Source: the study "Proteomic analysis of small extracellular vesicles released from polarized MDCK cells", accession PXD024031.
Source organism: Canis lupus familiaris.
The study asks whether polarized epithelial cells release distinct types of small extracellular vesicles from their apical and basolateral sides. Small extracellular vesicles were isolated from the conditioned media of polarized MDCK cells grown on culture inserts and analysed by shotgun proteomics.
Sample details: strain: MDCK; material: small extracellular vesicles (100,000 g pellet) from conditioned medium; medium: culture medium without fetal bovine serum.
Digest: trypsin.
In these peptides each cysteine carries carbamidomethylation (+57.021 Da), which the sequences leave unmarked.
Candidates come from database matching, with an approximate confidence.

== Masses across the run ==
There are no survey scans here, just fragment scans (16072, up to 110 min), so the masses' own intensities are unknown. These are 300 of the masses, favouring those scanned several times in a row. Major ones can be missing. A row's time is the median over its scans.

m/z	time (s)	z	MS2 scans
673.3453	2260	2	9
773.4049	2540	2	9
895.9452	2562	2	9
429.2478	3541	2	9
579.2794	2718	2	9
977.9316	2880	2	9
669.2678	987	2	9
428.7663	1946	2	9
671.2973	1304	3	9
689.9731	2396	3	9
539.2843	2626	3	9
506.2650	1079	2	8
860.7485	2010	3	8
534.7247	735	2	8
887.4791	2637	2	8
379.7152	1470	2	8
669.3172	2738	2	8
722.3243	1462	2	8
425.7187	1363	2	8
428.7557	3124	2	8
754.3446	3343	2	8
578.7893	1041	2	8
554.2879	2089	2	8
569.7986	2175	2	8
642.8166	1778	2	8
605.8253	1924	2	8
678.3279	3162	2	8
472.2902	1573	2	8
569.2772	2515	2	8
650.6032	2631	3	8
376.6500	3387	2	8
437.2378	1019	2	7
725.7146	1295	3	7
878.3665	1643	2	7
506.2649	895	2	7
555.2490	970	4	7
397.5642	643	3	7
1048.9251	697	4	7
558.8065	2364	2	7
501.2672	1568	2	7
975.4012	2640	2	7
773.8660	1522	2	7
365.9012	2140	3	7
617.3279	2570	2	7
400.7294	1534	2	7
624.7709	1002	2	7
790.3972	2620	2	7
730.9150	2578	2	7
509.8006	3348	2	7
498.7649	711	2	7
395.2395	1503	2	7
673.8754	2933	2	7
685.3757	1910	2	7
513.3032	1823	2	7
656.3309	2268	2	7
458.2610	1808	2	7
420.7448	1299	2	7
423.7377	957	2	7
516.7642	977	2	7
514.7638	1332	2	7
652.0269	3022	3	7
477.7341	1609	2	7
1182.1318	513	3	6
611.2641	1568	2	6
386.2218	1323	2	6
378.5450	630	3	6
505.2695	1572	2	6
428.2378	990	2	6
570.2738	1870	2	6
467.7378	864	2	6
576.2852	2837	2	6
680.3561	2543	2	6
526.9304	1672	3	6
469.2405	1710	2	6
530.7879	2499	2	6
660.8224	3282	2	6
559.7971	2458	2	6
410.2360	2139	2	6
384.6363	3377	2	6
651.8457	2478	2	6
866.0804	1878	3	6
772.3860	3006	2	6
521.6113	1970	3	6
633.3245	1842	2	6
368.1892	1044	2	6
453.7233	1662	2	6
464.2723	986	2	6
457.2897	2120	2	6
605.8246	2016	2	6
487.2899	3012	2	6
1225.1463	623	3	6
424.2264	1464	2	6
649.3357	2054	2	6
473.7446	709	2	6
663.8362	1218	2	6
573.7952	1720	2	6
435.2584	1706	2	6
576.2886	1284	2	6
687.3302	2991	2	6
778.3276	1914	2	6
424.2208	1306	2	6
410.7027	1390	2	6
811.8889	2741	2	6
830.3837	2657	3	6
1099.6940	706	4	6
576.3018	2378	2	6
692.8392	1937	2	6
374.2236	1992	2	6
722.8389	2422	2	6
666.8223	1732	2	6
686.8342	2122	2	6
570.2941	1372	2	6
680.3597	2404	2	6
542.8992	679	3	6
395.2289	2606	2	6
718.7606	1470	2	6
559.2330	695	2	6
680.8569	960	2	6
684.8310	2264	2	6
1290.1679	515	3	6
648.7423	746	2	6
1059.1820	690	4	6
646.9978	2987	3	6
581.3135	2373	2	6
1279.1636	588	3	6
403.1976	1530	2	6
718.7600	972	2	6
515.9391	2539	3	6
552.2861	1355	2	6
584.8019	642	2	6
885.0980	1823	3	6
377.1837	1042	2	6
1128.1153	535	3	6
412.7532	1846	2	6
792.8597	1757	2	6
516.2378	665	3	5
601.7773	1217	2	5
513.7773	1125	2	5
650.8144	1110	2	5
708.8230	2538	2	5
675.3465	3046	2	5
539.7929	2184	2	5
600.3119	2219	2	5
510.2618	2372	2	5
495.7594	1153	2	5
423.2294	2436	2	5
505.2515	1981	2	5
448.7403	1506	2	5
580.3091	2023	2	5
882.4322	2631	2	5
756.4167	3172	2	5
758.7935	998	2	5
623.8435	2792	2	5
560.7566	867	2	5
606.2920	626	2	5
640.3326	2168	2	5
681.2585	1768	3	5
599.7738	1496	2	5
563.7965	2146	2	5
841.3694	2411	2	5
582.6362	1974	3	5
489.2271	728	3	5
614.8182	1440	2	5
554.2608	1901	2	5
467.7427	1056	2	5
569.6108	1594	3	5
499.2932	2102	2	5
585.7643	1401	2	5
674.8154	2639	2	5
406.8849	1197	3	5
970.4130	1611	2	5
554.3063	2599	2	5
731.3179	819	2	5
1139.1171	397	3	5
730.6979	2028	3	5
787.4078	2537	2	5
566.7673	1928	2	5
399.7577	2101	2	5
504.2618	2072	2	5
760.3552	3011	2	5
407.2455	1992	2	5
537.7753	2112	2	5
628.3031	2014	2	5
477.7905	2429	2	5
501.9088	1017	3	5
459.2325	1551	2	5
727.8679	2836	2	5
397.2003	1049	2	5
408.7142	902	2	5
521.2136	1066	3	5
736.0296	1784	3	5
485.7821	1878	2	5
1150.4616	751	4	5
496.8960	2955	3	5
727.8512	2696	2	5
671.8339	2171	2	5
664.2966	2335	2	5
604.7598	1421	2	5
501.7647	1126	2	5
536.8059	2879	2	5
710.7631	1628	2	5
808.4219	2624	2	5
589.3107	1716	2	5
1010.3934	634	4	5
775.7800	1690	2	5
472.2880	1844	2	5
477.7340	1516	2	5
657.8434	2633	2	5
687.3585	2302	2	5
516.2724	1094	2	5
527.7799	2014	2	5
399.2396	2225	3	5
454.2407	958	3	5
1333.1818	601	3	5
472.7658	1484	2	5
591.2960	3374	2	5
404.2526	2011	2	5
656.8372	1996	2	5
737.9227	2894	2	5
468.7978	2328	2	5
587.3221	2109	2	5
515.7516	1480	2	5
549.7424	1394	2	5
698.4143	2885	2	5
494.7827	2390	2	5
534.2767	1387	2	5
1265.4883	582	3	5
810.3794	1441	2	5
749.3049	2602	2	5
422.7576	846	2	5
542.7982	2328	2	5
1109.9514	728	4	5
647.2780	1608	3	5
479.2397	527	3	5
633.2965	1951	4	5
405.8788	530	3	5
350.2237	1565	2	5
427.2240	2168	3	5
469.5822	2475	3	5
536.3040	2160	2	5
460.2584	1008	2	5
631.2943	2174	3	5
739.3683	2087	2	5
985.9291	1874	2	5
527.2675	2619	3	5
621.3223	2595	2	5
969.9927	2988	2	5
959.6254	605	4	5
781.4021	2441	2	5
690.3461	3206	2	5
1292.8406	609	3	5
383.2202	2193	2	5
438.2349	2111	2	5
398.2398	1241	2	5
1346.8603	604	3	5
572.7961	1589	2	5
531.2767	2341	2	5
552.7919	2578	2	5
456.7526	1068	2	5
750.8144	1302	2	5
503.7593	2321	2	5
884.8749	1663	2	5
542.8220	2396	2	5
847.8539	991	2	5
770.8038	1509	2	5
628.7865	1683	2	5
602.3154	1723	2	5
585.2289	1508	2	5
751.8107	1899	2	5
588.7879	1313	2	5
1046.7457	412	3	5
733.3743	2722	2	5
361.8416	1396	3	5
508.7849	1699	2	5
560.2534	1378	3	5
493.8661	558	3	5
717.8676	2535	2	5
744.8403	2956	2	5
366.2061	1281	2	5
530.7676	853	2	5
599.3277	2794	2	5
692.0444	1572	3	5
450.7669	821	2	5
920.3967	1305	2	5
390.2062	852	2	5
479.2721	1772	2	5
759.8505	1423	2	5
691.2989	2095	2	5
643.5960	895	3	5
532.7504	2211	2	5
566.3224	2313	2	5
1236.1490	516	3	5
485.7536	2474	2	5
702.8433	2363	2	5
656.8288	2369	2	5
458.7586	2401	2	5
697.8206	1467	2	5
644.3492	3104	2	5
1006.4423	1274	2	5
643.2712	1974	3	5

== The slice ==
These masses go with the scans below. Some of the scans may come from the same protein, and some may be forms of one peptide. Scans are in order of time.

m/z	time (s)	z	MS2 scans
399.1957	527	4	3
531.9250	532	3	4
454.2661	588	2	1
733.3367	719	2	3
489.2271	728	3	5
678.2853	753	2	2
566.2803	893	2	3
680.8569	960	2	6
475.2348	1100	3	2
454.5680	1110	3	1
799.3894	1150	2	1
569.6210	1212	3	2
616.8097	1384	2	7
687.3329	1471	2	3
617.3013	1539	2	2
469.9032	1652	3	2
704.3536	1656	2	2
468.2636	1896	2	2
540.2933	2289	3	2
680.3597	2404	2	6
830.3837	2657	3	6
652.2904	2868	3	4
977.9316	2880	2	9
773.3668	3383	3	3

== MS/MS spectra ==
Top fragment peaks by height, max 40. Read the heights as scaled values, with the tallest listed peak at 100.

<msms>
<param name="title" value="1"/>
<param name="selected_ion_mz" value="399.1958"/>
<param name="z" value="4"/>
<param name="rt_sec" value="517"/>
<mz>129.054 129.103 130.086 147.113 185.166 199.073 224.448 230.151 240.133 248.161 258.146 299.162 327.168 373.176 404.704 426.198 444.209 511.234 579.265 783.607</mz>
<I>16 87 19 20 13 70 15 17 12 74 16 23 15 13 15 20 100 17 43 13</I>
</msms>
Candidates: {"KEDALNDTKDSETK": "very strong"}
Protein: Clusterin (CLU, P25473)
Interpreted peaks:
b4: 444.21
y1-H2O: 129.10
y2: 248.16
y5: 579.27
b4-H2O: 426.20
y1: 147.11
y1-NH3: 130.09
a2: 230.15
b2: 258.15
b6-H2O^2: 327.17
y7^2: 404.70
b3: 373.18
b2-H2O: 240.13

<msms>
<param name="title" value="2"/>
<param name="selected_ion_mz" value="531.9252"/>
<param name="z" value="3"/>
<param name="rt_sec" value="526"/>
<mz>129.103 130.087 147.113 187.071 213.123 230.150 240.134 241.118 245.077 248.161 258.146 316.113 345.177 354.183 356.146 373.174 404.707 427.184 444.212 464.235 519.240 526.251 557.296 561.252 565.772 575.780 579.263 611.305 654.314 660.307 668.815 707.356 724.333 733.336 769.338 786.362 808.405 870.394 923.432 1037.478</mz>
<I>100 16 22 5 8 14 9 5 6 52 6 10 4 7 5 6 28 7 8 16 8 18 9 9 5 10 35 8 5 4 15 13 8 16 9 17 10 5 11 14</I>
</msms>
The same neutral mass as scan 1, at another charge and at about the same time. Shared peaks include that scan's b2, b3, b4, y1, y2, y5 and y7^2.
Candidates: {"KEDALNDTKDSETK": "very strong"}
Protein: Clusterin (CLU, P25473)
Interpreted peaks:
y1-H2O: 129.10
y2: 248.16
y5: 579.26
y7^2: 404.71
y1: 147.11
p-NH3^3: 526.25
b7: 786.36
y1-NH3: 130.09
y13^2: 733.34
y4: 464.24
y12^2: 668.82
a2: 230.15
y9: 1037.48
y6: 707.36
y8: 923.43
y10^2: 575.78
y7: 808.41
int(EDA): 316.11
b2-H2O: 240.13
b7-NH3: 769.34
b5: 557.30
y5-H2O: 561.25
y9^2: 519.24
b13^2: 724.33
b4: 444.21
y11^2: 611.31
b4-NH3: 427.18
y6^2: 354.18
b2: 258.15
b3: 373.17
int(ED): 245.08
int(DA): 187.07
b3-NH3: 356.15
b6-NH3: 654.31
b2-NH3: 241.12
b10^2: 565.77
b8-NH3: 870.39
a3: 345.18
y12-NH3^2: 660.31

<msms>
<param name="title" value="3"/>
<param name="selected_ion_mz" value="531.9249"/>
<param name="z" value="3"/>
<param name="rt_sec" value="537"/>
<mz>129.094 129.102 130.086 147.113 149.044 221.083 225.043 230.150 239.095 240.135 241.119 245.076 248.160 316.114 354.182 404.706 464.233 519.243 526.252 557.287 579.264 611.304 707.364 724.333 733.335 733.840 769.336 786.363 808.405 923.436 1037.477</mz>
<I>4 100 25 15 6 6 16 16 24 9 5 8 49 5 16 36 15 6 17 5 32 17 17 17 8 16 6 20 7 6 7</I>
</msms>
The same precursor as scan 2 and at about the same time. The peaks in common include scan 2's y6^2, y7, y7^2, y8, y9, y9^2, y11^2 and y13^2.
Candidates: {"KEDALNDTKDSETK": "very strong"}
Protein: Clusterin (CLU, P25473)
Interpreted peaks:
y1-H2O: 129.10
y2: 248.16
y7^2: 404.71
y5: 579.26
y1-NH3: 130.09
b7: 786.36
b13^2: 724.33
y11^2: 611.30
y6: 707.36
p-NH3^3: 526.25
a2: 230.15
y6^2: 354.18
y4: 464.23
y1: 147.11
b2-H2O: 240.14
y13^2: 733.34
int(ED): 245.08
y9: 1037.48
y7: 808.41
y9^2: 519.24
b7-NH3: 769.34
y8: 923.44
b5: 557.29
int(EDA): 316.11
b2-NH3: 241.12

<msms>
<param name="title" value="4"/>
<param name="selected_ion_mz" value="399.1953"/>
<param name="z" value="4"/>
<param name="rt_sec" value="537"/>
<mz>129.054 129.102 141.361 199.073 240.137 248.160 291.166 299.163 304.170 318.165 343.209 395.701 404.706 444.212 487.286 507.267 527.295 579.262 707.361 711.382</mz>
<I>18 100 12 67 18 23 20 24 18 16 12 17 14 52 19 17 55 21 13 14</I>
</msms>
Same neutral mass as scan 3, at another charge and at about the same time. Shared peaks include that scan's y2, y5, y6 and y7^2.
Candidates: {"KEDALNDTKDSETK": "strong"}
Protein: Clusterin (CLU, P25473)
Interpreted peaks:
y1-H2O: 129.10
b4: 444.21
y2: 248.16
y5: 579.26
b2-H2O: 240.14
y7-H2O^2: 395.70
y7^2: 404.71
y6: 707.36

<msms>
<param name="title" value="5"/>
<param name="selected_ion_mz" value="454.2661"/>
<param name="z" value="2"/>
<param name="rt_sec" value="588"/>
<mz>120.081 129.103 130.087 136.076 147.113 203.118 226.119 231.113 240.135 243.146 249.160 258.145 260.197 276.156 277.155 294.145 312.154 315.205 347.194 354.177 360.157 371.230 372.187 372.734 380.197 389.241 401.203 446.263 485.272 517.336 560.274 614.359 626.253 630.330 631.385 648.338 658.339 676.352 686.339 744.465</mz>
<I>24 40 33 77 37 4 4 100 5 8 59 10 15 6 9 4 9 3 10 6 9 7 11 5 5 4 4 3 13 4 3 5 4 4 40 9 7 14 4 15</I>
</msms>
Candidates: {"YINKEIK": "very strong"}
Protein: Clusterin (CLU, P25473)
Interpreted peaks:
Y immonium: 136.08
a2: 249.16
y5: 631.39
y1-H2O: 129.10
y1: 147.11
y1-NH3: 130.09
y6: 744.47
y2: 260.20
int(INKE): 485.27
int(NKE): 372.19
int(KE): 258.15
b5: 648.34
b2: 277.16
int(NK): 243.15
y3-H2O: 371.23
int(NKE-H2O): 354.18
int(KE-H2O): 240.14
y5-NH3: 614.36
y6^2: 372.73
y4: 517.34
b5-H2O: 630.33
y3: 389.24

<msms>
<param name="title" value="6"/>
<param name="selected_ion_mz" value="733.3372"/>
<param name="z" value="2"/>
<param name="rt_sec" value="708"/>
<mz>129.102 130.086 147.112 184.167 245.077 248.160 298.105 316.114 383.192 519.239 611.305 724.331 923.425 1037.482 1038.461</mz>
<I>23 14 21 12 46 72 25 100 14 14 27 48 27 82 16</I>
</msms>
Compared with scan 3, this peptide measures about 128.09 Da lighter. Shared peaks include that scan's y1, y2, y8, y9, y9^2 and y11^2.
Candidates: {"EDALNDTKDSETK": "very strong"}
Protein: Clusterin (CLU, P25473)
Interpreted peaks:
b3: 316.11
y9: 1037.48
y2: 248.16
p-H2O^2: 724.33
b2: 245.08
y8: 923.43
y11^2: 611.31
b3-H2O: 298.11
y1-H2O: 129.10
y1: 147.11
y1-NH3: 130.09
y9^2: 519.24

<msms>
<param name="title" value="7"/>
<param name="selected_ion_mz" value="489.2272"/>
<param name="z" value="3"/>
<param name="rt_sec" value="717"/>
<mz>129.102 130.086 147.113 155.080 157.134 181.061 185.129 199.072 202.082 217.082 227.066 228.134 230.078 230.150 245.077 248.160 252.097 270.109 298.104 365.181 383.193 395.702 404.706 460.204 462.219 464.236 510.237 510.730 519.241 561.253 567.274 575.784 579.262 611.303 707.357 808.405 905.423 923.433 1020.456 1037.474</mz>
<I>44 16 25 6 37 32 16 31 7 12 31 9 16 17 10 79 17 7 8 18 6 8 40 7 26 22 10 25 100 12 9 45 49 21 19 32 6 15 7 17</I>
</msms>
The same neutral mass as scan 6, in a different charge state and at about the same time. The peaks in common include that scan's b2, y1, y2, y8, y9, y9^2 and y11^2.
Candidates: {"EDALNDTKDSETK": "very strong"}
Protein: Clusterin (CLU, P25473)
Interpreted peaks:
y9^2: 519.24
y2: 248.16
y5: 579.26
y10^2: 575.78
y1-H2O: 129.10
y7^2: 404.71
int(AL-CO): 157.13
y7: 808.41
b2-H2O: 227.07
y8^2: 462.22
y9-NH3^2: 510.73
y1: 147.11
y4: 464.24
y11^2: 611.30
y6: 707.36
y2-H2O: 230.15
y9: 1037.47
y1-NH3: 130.09
int(ND): 230.08
int(AL): 185.13
y8: 923.43
a2: 217.08
y5-H2O: 561.25
b2: 245.08
y9-H2O^2: 510.24
y10-NH3^2: 567.27
int(LN): 228.13
b3-H2O: 298.10
y7-H2O^2: 395.70
int(DTKD): 460.20
int(ND-CO): 202.08
y9-NH3: 1020.46
y8-H2O: 905.42

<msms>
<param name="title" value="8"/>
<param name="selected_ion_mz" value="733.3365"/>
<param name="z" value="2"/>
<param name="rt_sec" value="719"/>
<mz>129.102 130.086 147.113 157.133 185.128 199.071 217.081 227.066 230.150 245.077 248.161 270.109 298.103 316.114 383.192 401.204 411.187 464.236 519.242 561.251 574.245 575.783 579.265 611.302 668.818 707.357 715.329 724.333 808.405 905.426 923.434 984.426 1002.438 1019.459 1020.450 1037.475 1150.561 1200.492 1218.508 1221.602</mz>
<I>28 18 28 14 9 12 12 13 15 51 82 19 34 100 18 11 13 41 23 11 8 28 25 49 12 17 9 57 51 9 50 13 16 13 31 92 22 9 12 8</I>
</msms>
The same neutral mass as scan 7, in a different charge state and at about the same time. Shared peaks include scan 7's y5, y6, y7, y8, y9, y9^2, y10^2 and y11^2.
Candidates: {"EDALNDTKDSETK": "very strong"}
Protein: Clusterin (CLU, P25473)
Interpreted peaks:
b3: 316.11
y9: 1037.48
y2: 248.16
p-H2O^2: 724.33
b2: 245.08
y7: 808.41
y8: 923.43
y11^2: 611.30
y4: 464.24
b3-H2O: 298.10
y9-NH3: 1020.45
y1: 147.11
y10^2: 575.78
y1-H2O: 129.10
y5: 579.27
y9^2: 519.24
y10: 1150.56
y1-NH3: 130.09
y6: 707.36
b9: 1002.44
y2-H2O: 230.15
int(AL-CO): 157.13
b2-H2O: 227.07
b9-H2O: 984.43
y9-H2O: 1019.46
b4-H2O: 411.19
a2: 217.08
y12^2: 668.82
b11: 1218.51
y5-H2O: 561.25
b11-H2O: 1200.49
int(AL): 185.13
y8-H2O: 905.43
y11: 1221.60

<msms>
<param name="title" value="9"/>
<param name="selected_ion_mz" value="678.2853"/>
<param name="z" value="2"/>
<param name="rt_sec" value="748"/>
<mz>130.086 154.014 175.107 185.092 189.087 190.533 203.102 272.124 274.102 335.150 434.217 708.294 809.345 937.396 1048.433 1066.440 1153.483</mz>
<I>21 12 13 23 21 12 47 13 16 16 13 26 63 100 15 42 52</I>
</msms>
Candidates: {"TTSEGATNCVCR": "very strong"}
Protein: Ephrin type-B receptor 2 (A0A8C0LXA4)
Interpreted peaks:
y8: 937.40
y6: 809.35
y10: 1153.48
b2: 203.10
y9: 1066.44
y5: 708.29
b2-H2O: 185.09
int(TS): 189.09
int(SEG): 274.10
y2: 335.15
y9-H2O: 1048.43
a2: 175.11
b3-H2O: 272.12
y3: 434.22

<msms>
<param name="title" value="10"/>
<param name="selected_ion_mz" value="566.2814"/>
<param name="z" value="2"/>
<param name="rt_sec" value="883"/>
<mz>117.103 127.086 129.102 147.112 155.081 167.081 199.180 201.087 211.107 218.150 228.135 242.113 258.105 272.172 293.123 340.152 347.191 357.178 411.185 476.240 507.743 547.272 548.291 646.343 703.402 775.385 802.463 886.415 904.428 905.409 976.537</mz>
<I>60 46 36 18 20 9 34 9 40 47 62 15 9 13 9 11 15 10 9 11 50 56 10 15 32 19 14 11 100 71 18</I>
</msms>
Candidates: {"VQEEVAEEAK": "very strong"}
Protein: Gamma-synuclein (SNCG, A0A8C0LYY3)
Interpreted peaks:
y8: 904.43
b2: 228.14
y5: 547.27
y9-H2O^2: 507.74
y2: 218.15
b2-NH3: 211.11
y1-H2O: 129.10
y7: 775.39
y1: 147.11
y6: 646.34
y3: 347.19
y8-H2O: 886.42
y4: 476.24
b3-NH3: 340.15
b3: 357.18
int(AE): 201.09

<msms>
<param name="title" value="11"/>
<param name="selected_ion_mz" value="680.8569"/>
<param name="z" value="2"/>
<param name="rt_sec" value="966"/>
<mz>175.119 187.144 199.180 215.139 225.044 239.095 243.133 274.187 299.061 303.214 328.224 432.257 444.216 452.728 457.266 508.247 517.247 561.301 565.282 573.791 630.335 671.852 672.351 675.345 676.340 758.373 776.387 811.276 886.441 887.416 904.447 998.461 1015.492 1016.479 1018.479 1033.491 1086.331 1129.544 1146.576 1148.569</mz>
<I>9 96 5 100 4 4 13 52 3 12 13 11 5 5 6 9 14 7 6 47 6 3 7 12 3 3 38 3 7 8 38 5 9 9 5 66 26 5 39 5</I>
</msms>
Candidates: {"TLIEQTNEERK": "very strong"}
Protein: Clusterin (CLU, P25473)
Interpreted peaks:
b2: 215.14
a2: 187.14
y8: 1033.49
y9^2: 573.79
y9: 1146.58
y7: 904.45
y6: 776.39
y8^2: 517.25
int(IE): 243.13
b3: 328.22
y2: 303.21
y5: 675.35
y3: 432.26
y8-H2O^2: 508.25
y7-NH3: 887.42
y4: 561.30
y7-H2O: 886.44
b4: 457.27
y9-NH3^2: 565.28
y10^2: 630.34
y7-NH3^2: 444.22
y7^2: 452.73
y9-NH3: 1129.54
p-H2O^2: 671.85
y6-H2O: 758.37

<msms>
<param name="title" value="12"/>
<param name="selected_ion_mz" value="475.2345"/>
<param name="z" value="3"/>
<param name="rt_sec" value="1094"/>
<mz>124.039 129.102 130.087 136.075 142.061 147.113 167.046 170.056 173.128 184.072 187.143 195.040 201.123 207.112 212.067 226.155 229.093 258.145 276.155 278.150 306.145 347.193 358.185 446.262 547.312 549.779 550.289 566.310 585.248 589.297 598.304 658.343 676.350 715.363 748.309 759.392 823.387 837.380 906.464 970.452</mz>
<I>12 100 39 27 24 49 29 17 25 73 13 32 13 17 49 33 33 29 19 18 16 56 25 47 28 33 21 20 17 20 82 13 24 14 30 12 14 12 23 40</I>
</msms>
Candidates: {"NNPKFM(ox)ETVAEK": "very strong"}
Protein: Clusterin (CLU, P25473)
Interpreted peaks:
y1-H2O: 129.10
y10^2: 598.30
y3: 347.19
b2-NH3: 212.07
y1: 147.11
y4: 446.26
y8: 970.45
y1-NH3: 130.09
b2: 229.09
int(PK): 226.16
y9^2: 549.78
y2-H2O: 258.15
y5: 547.31
int(TV-CO): 173.13
y6: 676.35
y10-H2O^2: 589.30
y10-CH4SO^2: 566.31
y2: 276.16
y7: 823.39
int(TV): 201.12
y6-H2O: 658.34
y7-CH4SO: 759.39

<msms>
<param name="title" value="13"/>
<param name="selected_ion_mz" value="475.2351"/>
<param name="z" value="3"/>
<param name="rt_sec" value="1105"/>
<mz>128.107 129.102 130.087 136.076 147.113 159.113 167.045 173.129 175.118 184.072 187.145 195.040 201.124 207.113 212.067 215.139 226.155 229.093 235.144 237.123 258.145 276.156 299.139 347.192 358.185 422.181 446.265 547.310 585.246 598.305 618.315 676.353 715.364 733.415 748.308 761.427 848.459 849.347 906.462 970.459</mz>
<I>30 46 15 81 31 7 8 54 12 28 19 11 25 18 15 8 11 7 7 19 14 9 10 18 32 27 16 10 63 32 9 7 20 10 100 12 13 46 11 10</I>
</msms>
The same precursor as scan 12 and at about the same time. Shared peaks include that scan's y1, y2, y3, y4, y5, y6, y8 and y10^2.
Candidates: {"NNPKFM(ox)ETVAEK": "very strong"}
Protein: Clusterin (CLU, P25473)
Interpreted peaks:
y1-H2O: 129.10
y10^2: 598.31
y1: 147.11
y3: 347.19
y4: 446.27
y1-NH3: 130.09
b2-NH3: 212.07
y2-H2O: 258.15
y8-CH4SO: 906.46
y5: 547.31
y8: 970.46
y2: 276.16
b2: 229.09
y6: 676.35

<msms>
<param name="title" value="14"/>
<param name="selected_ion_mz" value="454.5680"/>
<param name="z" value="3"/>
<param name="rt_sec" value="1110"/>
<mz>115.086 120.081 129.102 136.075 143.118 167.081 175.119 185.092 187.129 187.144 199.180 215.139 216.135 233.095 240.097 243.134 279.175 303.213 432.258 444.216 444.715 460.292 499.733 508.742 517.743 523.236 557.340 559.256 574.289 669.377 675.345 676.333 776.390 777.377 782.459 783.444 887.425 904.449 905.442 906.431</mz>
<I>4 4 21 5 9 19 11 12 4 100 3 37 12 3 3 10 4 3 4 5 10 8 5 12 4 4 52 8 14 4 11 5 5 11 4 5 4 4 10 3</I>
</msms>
Against scan 11, the neutral mass is about 0.98 Da heavier. Shared peaks include scan 11's b2, y2, y3, y5 and y6. Moved by the same mass, divided by the ion's charge: that scan's y7 to 905.44, y8^2 to 517.74, y9^2 to 574.29.
Candidates: {"TLIEQ(deam)TNEERK": "weak", "TLIEQTN(deam)EERK": "weak"}
The fragments leave the site open.
Protein: Clusterin (CLU, P25473)
Interpreted peaks under the best match:
a2: 187.14
b2: 215.14
y1-H2O: 129.10
y9^2: 574.29
y8-H2O^2: 508.74
y5: 675.35
y7: 905.44
int(IE): 243.13
y7-NH3^2: 444.72
y6: 776.39
y7-H2O^2: 444.22
y3: 432.26
y8^2: 517.74
y7-H2O: 887.43
y2: 303.21

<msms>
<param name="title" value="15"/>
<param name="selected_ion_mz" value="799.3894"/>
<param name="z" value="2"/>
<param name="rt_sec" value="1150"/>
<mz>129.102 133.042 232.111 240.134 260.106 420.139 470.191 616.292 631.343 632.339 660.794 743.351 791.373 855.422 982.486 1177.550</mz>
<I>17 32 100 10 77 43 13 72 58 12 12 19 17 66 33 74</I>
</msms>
Candidates: {"KEDLEQPAAPQEDK": "weak"}
Protein: Gamma-synuclein (SNCG, A0A8C0LYY3), if the peptide is right
Interpreted peaks:
y5: 616.29
y8: 855.42
b9: 982.49
b6: 743.35
y1-H2O: 129.10
int(PQED): 470.19
b2-H2O: 240.13
Likely co-fragmented peptide: CVCPTSTCPGASATK, charge 2, m/z 798.84; its peaks: b2 260.11, b3 420.14, y7 631.34, y8 791.37, y12 1177.55

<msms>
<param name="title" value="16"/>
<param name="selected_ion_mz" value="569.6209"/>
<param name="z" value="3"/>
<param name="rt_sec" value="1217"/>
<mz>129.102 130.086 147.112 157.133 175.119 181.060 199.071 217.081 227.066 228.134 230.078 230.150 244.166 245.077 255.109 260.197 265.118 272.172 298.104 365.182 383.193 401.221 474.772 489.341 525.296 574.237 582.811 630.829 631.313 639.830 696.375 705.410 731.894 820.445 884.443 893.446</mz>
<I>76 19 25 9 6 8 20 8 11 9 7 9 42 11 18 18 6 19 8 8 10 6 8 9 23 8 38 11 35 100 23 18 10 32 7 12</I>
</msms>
Compared with scan 6, the neutral mass is about 241.18 Da heavier. Recurring here: that scan's b2 and y1. Moved by the same mass, divided by the ion's charge: that scan's y2 to 489.34 (y4 here), y9^2 to 639.83 (y11^2 here), y11^2 to 731.89 (y13^2 here).
Candidates: {"EDALNDTKDSETKLK": "very strong"}
Protein: Clusterin (CLU, P25473)
Interpreted peaks:
y11^2: 639.83
y1-H2O: 129.10
y10^2: 582.81
y11-NH3^2: 631.31
y7: 820.45
y1: 147.11
y12^2: 696.38
y9^2: 525.30
y1-NH3: 130.09
y2: 260.20
y6: 705.41
y11-H2O^2: 630.83
b2-H2O: 227.07
b2: 245.08
y13^2: 731.89
y4: 489.34
int(TK): 230.15
int(LN): 228.13
a2: 217.08
b3-H2O: 298.10
y8^2: 474.77
int(ND): 230.08

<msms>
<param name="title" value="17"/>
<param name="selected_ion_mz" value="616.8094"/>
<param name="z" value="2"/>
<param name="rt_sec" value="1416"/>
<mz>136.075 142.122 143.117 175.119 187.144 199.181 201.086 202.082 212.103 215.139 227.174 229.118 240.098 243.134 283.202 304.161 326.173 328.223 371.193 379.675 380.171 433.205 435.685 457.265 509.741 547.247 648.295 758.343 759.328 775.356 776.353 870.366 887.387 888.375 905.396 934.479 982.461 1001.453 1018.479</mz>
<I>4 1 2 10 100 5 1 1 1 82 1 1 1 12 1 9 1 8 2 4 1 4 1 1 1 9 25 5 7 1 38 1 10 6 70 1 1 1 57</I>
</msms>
Relative to scan 11, the neutral mass is about 128.10 Da lighter. The peaks in common include scan 11's b2, b3 and b4. Shifted by that mass: that scan's y2 to 175.12 (y1 here), y3 to 304.16 (y2 here), y4 to 433.21 (y3 here), y5 to 547.25 (y4 here), y6 to 648.30 (y5 here).
Candidates: {"TLIEQTNEER": "very strong"}
Protein: Clusterin (CLU, P25473)
Interpreted peaks:
a2: 187.14
b2: 215.14
y7: 905.40
y8: 1018.48
y6: 776.35
y5: 648.30
int(IE): 243.13
y1: 175.12
y7-H2O: 887.39
y2: 304.16
y4: 547.25
b3: 328.22
y6-NH3: 759.33
y7-NH3: 888.38
y6-H2O: 758.34
int(LI-CO): 199.18
y6-H2O^2: 379.68
y3: 433.21
int(IEQ): 371.19
y8^2: 509.74
b4: 457.27
int(LI): 227.17
y6-NH3^2: 380.17
y8-NH3: 1001.45

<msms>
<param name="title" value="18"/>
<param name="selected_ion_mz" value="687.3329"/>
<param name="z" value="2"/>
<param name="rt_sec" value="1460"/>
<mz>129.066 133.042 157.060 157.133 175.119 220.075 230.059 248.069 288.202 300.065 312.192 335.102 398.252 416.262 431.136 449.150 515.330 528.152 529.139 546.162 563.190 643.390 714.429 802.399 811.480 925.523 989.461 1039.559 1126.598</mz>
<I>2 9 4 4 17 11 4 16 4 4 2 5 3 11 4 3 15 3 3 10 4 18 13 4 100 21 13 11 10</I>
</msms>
Candidates: {"CSSNNPAQVQLR": "very strong"}
Protein: Clusterin (CLU, P25473)
Interpreted peaks:
y7: 811.48
y8: 925.52
y5: 643.39
y1: 175.12
b2: 248.07
y4: 515.33
y6: 714.43
y3: 416.26
y9: 1039.56
a2: 220.08
y10: 1126.60
b5-NH3: 546.16
a1: 133.04
b3: 335.10
b2-H2O: 230.06
b4-H2O: 431.14
b5: 563.19
y2: 288.20
y3-H2O: 398.25
b4: 449.15

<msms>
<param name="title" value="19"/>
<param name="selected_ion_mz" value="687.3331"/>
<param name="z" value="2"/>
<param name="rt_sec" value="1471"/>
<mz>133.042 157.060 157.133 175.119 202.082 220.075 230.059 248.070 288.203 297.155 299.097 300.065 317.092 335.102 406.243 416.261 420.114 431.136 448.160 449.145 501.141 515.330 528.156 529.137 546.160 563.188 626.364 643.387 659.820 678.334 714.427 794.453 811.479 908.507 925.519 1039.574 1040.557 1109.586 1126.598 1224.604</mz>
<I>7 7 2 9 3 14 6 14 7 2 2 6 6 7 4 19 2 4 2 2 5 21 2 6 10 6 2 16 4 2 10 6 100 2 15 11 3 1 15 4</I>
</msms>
Same precursor as scan 18 and at about the same time. Recurring here: that scan's y3, y4, y5, y6, y7, y8, y9 and y10.
Candidates: {"CSSNNPAQVQLR": "very strong"}
Protein: Clusterin (CLU, P25473)
Interpreted peaks:
y7: 811.48
y4: 515.33
y3: 416.26
y5: 643.39
y10: 1126.60
y8: 925.52
b2: 248.07
a2: 220.08
y9: 1039.57
y6: 714.43
b5-NH3: 546.16
y1: 175.12
a1: 133.04
y2: 288.20
b3: 335.10
b5: 563.19
b3-H2O: 317.09
b2-H2O: 230.06
y7-NH3: 794.45
y7^2: 406.24
b4-H2O: 431.14
int(SN): 202.08
int(PAQ): 297.16
b4: 449.15
y5-NH3: 626.36
p-H2O^2: 678.33

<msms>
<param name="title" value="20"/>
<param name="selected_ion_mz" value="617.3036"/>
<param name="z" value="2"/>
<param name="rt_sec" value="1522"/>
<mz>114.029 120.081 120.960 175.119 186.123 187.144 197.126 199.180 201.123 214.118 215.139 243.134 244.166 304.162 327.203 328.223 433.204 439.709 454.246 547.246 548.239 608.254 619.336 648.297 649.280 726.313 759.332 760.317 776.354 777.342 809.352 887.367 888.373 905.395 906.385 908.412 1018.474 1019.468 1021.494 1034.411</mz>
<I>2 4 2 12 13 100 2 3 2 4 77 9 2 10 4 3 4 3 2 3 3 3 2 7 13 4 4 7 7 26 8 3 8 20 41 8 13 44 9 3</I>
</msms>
Against scan 17, the neutral mass is about 0.99 Da heavier. Recurring here: scan 17's b2, b3, y1, y2 and y3. Shifted by that mass: scan 17's y4 to 548.24, y5 to 649.28, y6 to 777.34, y7 to 906.39, y8 to 1019.47.
Candidates: {"TLIEQTN(deam)EER": "strong", "TLIEQ(deam)TNEER": "very weak"}
The fragments leave the site open.
Protein: Clusterin (CLU, P25473)
Interpreted peaks under the best match:
a2: 187.14
b2: 215.14
y8: 1019.47
y7: 906.39
y6: 777.34
y5: 649.28
y1: 175.12
y2: 304.16
int(IE): 243.13
y7-H2O: 888.37
y6-NH3: 760.32
y3: 433.20
y6-H2O: 759.33
b3: 328.22
y4: 548.24
b2-H2O: 197.13

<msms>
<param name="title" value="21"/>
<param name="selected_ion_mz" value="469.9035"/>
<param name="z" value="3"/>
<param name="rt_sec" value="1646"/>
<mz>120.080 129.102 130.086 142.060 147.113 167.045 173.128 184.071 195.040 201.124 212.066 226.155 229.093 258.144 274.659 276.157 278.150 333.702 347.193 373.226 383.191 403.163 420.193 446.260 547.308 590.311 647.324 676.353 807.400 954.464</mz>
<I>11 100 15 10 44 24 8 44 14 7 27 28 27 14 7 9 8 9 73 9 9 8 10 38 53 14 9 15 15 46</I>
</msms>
Relative to scan 12, the neutral mass is about 15.99 Da lighter. The peaks in common include that scan's b2, y1, y2, y3, y4, y5 and y6. Moved by the same mass, divided by the ion's charge: that scan's y7 to 807.40, y8 to 954.46, y10^2 to 590.31.
Candidates: {"NNPKFMETVAEK": "very strong"}
Protein: Clusterin (CLU, P25473)
Interpreted peaks:
y1-H2O: 129.10
y3: 347.19
y5: 547.31
y8: 954.46
y1: 147.11
y4: 446.26
int(PK): 226.16
b2: 229.09
b2-NH3: 212.07
y1-NH3: 130.09
y6: 676.35
y7: 807.40
y2-H2O: 258.14
y10^2: 590.31
F immonium: 120.08
y2: 276.16
int(PKF): 373.23
y11^2: 647.32
int(TV-CO): 173.13
int(TV): 201.12

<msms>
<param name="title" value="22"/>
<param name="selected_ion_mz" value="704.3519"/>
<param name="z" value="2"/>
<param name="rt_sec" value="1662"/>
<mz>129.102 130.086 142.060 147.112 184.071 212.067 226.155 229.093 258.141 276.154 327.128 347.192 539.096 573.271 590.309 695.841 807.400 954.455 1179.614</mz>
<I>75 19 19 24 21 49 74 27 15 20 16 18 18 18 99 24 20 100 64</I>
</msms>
Same neutral mass as scan 21, in a different charge state and at about the same time. The peaks in common include that scan's b2, y1, y2, y3, y7, y8 and y10^2.
Candidates: {"NNPKFMETVAEK": "very strong"}
Protein: Clusterin (CLU, P25473)
Interpreted peaks:
y8: 954.46
y10^2: 590.31
y1-H2O: 129.10
int(PK): 226.16
y10: 1179.61
b2-NH3: 212.07
b2: 229.09
y1: 147.11
p-NH3^2: 695.84
y2: 276.15
y7: 807.40
y1-NH3: 130.09
y3: 347.19
y2-H2O: 258.14

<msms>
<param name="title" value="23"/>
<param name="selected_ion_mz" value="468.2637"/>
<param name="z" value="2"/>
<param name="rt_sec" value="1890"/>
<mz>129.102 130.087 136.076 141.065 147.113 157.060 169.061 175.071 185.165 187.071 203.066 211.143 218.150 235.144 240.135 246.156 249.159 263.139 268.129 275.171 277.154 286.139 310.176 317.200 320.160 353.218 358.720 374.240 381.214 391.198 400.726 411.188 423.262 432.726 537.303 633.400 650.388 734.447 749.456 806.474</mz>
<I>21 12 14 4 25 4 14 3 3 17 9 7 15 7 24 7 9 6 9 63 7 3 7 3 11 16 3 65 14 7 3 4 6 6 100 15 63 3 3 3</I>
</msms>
Candidates: {"EGVLYVGAK": "very strong"}
Protein: Gamma-synuclein (SNCG, A0A8C0LYY3)
Interpreted peaks:
y5: 537.30
y4: 374.24
y3: 275.17
y6: 650.39
y1: 147.11
y1-H2O: 129.10
b2: 187.07
y2: 218.15
Y immonium: 136.08
b4-H2O: 381.21
b2-H2O: 169.06
y1-NH3: 130.09
int(YVG): 320.16
b3-H2O: 268.13
int(LY-CO): 249.16
int(LY): 277.15
int(YVGA): 391.20
int(YV-CO): 235.14
int(YV): 263.14
b3: 286.14
y7: 749.46
y8: 806.47

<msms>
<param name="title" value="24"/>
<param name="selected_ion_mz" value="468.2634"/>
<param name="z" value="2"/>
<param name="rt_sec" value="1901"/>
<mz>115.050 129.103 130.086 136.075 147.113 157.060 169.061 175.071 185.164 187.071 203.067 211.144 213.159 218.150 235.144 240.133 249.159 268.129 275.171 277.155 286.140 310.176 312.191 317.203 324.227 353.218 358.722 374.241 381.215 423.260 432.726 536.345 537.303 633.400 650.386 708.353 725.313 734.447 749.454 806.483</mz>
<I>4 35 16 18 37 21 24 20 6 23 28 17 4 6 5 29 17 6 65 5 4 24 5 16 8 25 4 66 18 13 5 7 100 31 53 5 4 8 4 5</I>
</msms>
The same precursor as scan 23 and at about the same time. The peaks in common include scan 23's y1, y2, y3, y4, y5, y6, y7 and y8.
Candidates: {"EGVLYVGAK": "very strong"}
Protein: Gamma-synuclein (SNCG, A0A8C0LYY3)
Interpreted peaks:
y5: 537.30
y4: 374.24
y3: 275.17
y6: 650.39
y1: 147.11
y1-H2O: 129.10
b2-H2O: 169.06
b2: 187.07
b4-H2O: 381.22
Y immonium: 136.08
int(LY-CO): 249.16
y1-NH3: 130.09
b3-H2O: 268.13
y2: 218.15
int(VL-CO): 185.16
int(LY): 277.16
y8: 806.48
int(VL): 213.16
y7: 749.45
b3: 286.14

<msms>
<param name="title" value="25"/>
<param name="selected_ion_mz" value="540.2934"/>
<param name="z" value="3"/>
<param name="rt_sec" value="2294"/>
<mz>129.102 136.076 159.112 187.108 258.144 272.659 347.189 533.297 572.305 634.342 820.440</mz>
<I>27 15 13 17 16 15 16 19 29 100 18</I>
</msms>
Candidates: {"TKENVVQSVTSVAEK": "strong"}
Protein: Gamma-synuclein (SNCG, A0A8C0LYY3)
Interpreted peaks:
y6: 634.34
b5: 572.31
y1-H2O: 129.10
y5: 533.30
y8: 820.44
int(SV): 187.11
y3: 347.19
y2-H2O: 258.14
int(SV-CO): 159.11

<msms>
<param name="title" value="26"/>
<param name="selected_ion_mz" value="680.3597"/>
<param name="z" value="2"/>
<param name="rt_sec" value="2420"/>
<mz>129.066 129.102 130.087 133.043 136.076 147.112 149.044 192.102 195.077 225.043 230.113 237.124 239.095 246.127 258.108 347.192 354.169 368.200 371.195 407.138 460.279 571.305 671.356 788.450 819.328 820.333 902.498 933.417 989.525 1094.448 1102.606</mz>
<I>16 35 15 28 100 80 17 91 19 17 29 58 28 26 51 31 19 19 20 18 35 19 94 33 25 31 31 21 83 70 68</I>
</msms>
Candidates: {"QELSNSLQIAEK": "very strong"}
Protein: Clusterin (CLU, P25473)
Interpreted peaks:
p-H2O^2: 671.36
y9: 989.53
y1: 147.11
y10: 1102.61
b2: 258.11
y1-H2O: 129.10
y4: 460.28
y7: 788.45
y3: 347.19
y8: 902.50
a2: 230.11
b3: 371.20
y5-NH3: 571.31
b3-NH3: 354.17
y1-NH3: 130.09

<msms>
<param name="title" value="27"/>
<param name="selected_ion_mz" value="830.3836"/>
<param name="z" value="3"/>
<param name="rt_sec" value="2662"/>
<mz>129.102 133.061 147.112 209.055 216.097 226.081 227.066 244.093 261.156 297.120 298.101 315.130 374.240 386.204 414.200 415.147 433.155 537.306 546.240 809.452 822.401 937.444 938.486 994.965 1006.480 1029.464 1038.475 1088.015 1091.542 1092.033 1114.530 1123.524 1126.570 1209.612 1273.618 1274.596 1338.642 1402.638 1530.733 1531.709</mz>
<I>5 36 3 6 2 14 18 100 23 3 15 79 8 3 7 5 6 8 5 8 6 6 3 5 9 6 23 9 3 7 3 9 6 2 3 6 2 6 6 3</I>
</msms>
Candidates: {"DQAVSDTELQEM(ox)STEGSKYINK": "very strong"}
Protein: Clusterin (CLU, P25473)
Interpreted peaks:
b2: 244.09
b3: 315.13
y18^2: 1038.48
y2: 261.16
b2-NH3: 227.07
b3-NH3: 298.10
b2-H2O: 226.08
y19^2: 1088.02
y18-CH4SO^2: 1006.48
y20^2: 1123.52
y3: 374.24
y4: 537.31
y7: 809.45
b4: 414.20
y12: 1402.64
y16^2: 937.44
y10: 1126.57
int(SDTE): 433.16
y18-H2O^2: 1029.46
y14^2: 822.40
y13: 1530.73
y1-H2O: 129.10
y17^2: 994.97
a4: 386.20
y8: 938.49
y11: 1273.62
b3-H2O: 297.12
y20-H2O^2: 1114.53
y1: 147.11
a2: 216.10
y11-CH4SO: 1209.61

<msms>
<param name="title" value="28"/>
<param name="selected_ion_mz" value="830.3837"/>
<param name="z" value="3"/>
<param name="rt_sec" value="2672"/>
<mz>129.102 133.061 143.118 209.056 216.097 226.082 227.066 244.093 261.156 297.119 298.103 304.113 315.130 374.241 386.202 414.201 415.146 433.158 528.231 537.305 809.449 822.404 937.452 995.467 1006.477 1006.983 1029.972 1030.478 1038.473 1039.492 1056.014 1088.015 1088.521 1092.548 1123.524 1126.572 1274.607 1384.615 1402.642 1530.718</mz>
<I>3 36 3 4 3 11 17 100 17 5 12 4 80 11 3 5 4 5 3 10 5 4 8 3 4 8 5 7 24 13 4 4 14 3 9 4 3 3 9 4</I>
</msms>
The same precursor as scan 27 and at about the same time. The peaks in common include scan 27's y10, y12, y13, y14^2, y16^2, y18^2, y19^2 and y20^2.
Candidates: {"DQAVSDTELQEM(ox)STEGSKYINK": "very strong"}
Protein: Clusterin (CLU, P25473)
Interpreted peaks:
b2: 244.09
b3: 315.13
y18^2: 1038.47
b2-NH3: 227.07
y2: 261.16
b3-NH3: 298.10
b2-H2O: 226.08
y3: 374.24
y4: 537.31
y12: 1402.64
y20^2: 1123.52
y16^2: 937.45
y18-CH4SO^2 13C: 1006.98
y18-NH3^2 13C: 1030.48
b3-H2O: 297.12
int(SDTE): 433.16
b4: 414.20
y7: 809.45
y18-NH3^2: 1029.97
y18-CH4SO^2: 1006.48
y19^2: 1088.02
int(SDT): 304.11
y14^2: 822.40
y13: 1530.72
y19-CH4SO^2: 1056.01
y10: 1126.57
y1-H2O: 129.10
a4: 386.20
a2: 216.10

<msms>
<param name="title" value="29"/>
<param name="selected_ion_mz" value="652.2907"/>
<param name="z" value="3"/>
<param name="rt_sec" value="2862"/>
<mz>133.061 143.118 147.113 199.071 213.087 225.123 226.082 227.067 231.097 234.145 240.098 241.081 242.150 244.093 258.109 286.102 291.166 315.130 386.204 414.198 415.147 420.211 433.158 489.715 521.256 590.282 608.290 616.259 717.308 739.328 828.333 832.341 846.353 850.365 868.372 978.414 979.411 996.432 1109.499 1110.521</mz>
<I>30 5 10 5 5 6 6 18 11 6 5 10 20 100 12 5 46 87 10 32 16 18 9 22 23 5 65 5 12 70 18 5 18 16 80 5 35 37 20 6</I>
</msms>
Against scan 27, this peptide measures about 534.28 Da lighter. Recurring here: that scan's b2, b3, b4 and y1. Shifted by that mass: that scan's y11 to 739.33 (y7 here), y12 to 868.37 (y8 here), y13 to 996.43 (y9 here).
Candidates: {"DQAVSDTELQEMSTEGSK": "very strong"}
Protein: Clusterin (CLU, P25473)
Interpreted peaks:
b2: 244.09
b3: 315.13
y8: 868.37
y7: 739.33
y6: 608.29
y3: 291.17
y9: 996.43
y9-NH3: 979.41
b4: 414.20
y5: 521.26
y9-H2O^2: 489.72
int(LQ): 242.15
b2-NH3: 227.07
b8: 846.35
b8-H2O: 828.33
y4: 420.21
y8-H2O: 850.37
b7: 717.31
int(QE): 258.11
int(TE): 231.10
y1: 147.11
a4: 386.20
int(SDTE): 433.16
b2-H2O: 226.08
y2: 234.15
y6-H2O: 590.28
int(TE-H2O): 213.09
y9-H2O: 978.41
b6: 616.26
int(QE-H2O): 240.10

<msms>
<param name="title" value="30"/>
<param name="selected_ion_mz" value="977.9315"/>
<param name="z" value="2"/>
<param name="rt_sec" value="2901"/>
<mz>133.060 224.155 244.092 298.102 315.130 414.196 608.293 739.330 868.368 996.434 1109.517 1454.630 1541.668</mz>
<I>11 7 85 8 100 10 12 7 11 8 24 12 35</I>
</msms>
The same neutral mass as scan 29, at another charge. Recurring here: scan 29's b2, b3, b4, y6, y7, y8 and y9.
Candidates: {"DQAVSDTELQEMSTEGSK": "very strong"}
Protein: Clusterin (CLU, P25473)
Interpreted peaks:
b3: 315.13
b2: 244.09
y14: 1541.67
y10: 1109.52
y6: 608.29
y13: 1454.63
y8: 868.37
b4: 414.20
b3-NH3: 298.10
y9: 996.43
y7: 739.33

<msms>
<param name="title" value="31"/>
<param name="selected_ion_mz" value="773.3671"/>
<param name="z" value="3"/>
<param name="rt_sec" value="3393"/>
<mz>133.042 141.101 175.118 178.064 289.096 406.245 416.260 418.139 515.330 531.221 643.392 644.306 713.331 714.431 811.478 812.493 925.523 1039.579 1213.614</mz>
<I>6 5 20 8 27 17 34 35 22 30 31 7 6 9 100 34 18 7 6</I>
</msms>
Compared with scan 19, the neutral mass is about 944.43 Da heavier. Shared peaks include scan 19's y3, y4, y5, y6, y7, y7^2, y8 and y9.
Candidates: {"CQEILSVDCSSNNPAQVQLR": "very strong"}
Protein: Clusterin (CLU, P25473)
Interpreted peaks:
y7: 811.48
b3: 418.14
y3: 416.26
y5: 643.39
b4: 531.22
b2: 289.10
y4: 515.33
y1: 175.12
y8: 925.52
y7^2: 406.25
y6: 714.43
y9: 1039.58
b5: 644.31
a1: 133.04
b6-H2O: 713.33
y11: 1213.61

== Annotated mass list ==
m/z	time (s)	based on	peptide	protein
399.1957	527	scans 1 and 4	KEDALNDTKDSETK	CLU
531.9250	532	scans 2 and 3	KEDALNDTKDSETK	CLU
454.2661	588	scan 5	YINKEIK	CLU
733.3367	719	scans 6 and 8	EDALNDTKDSETK	CLU
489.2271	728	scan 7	EDALNDTKDSETK	CLU
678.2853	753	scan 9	TTSEGATNCVCR	Ephrin type-B receptor 2 (A0A8C0LXA4)
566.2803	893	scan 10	VQEEVAEEAK	SNCG
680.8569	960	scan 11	TLIEQTNEERK	CLU
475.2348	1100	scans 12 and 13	NNPKFM(ox)ETVAEK	CLU
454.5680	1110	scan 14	TLIEQ(deam)TNEERK (site uncertain)	CLU
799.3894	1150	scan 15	KEDLEQPAAPQEDK (uncertain)	SNCG, if the peptide is right
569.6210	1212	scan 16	EDALNDTKDSETKLK	CLU
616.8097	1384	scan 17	TLIEQTNEER	CLU
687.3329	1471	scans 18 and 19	CSSNNPAQVQLR	CLU
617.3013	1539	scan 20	TLIEQTN(deam)EER (site uncertain)	CLU
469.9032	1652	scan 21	NNPKFMETVAEK	CLU
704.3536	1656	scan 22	NNPKFMETVAEK	CLU
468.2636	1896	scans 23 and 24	EGVLYVGAK	SNCG
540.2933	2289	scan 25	TKENVVQSVTSVAEK	SNCG
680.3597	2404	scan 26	QELSNSLQIAEK	CLU
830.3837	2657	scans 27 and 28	DQAVSDTELQEM(ox)STEGSKYINK	CLU
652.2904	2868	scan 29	DQAVSDTELQEMSTEGSK	CLU
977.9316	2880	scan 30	DQAVSDTELQEMSTEGSK	CLU
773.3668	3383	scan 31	CQEILSVDCSSNNPAQVQLR	CLU

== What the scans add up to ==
- Scans 1, 2, 3, 4, 5, 6, 7, 8, 11, 12, 13, 14, 16, 17, 18, 19, 20, 21, 22, 26, 27, 28, 29, 30 and 31: 12 peptides of Clusterin (CLU, P25473). These scans cover residues 23-47, 58-68, 81-96, 301-332 and 422-433 of its 445 residues.
- Scans 10, 23, 24 and 25: 3 peptides of Gamma-synuclein (SNCG, A0A8C0LYY3). These scans cover residues 35-58 and 114-123 of its 127 residues. Scan 15 may belong here too.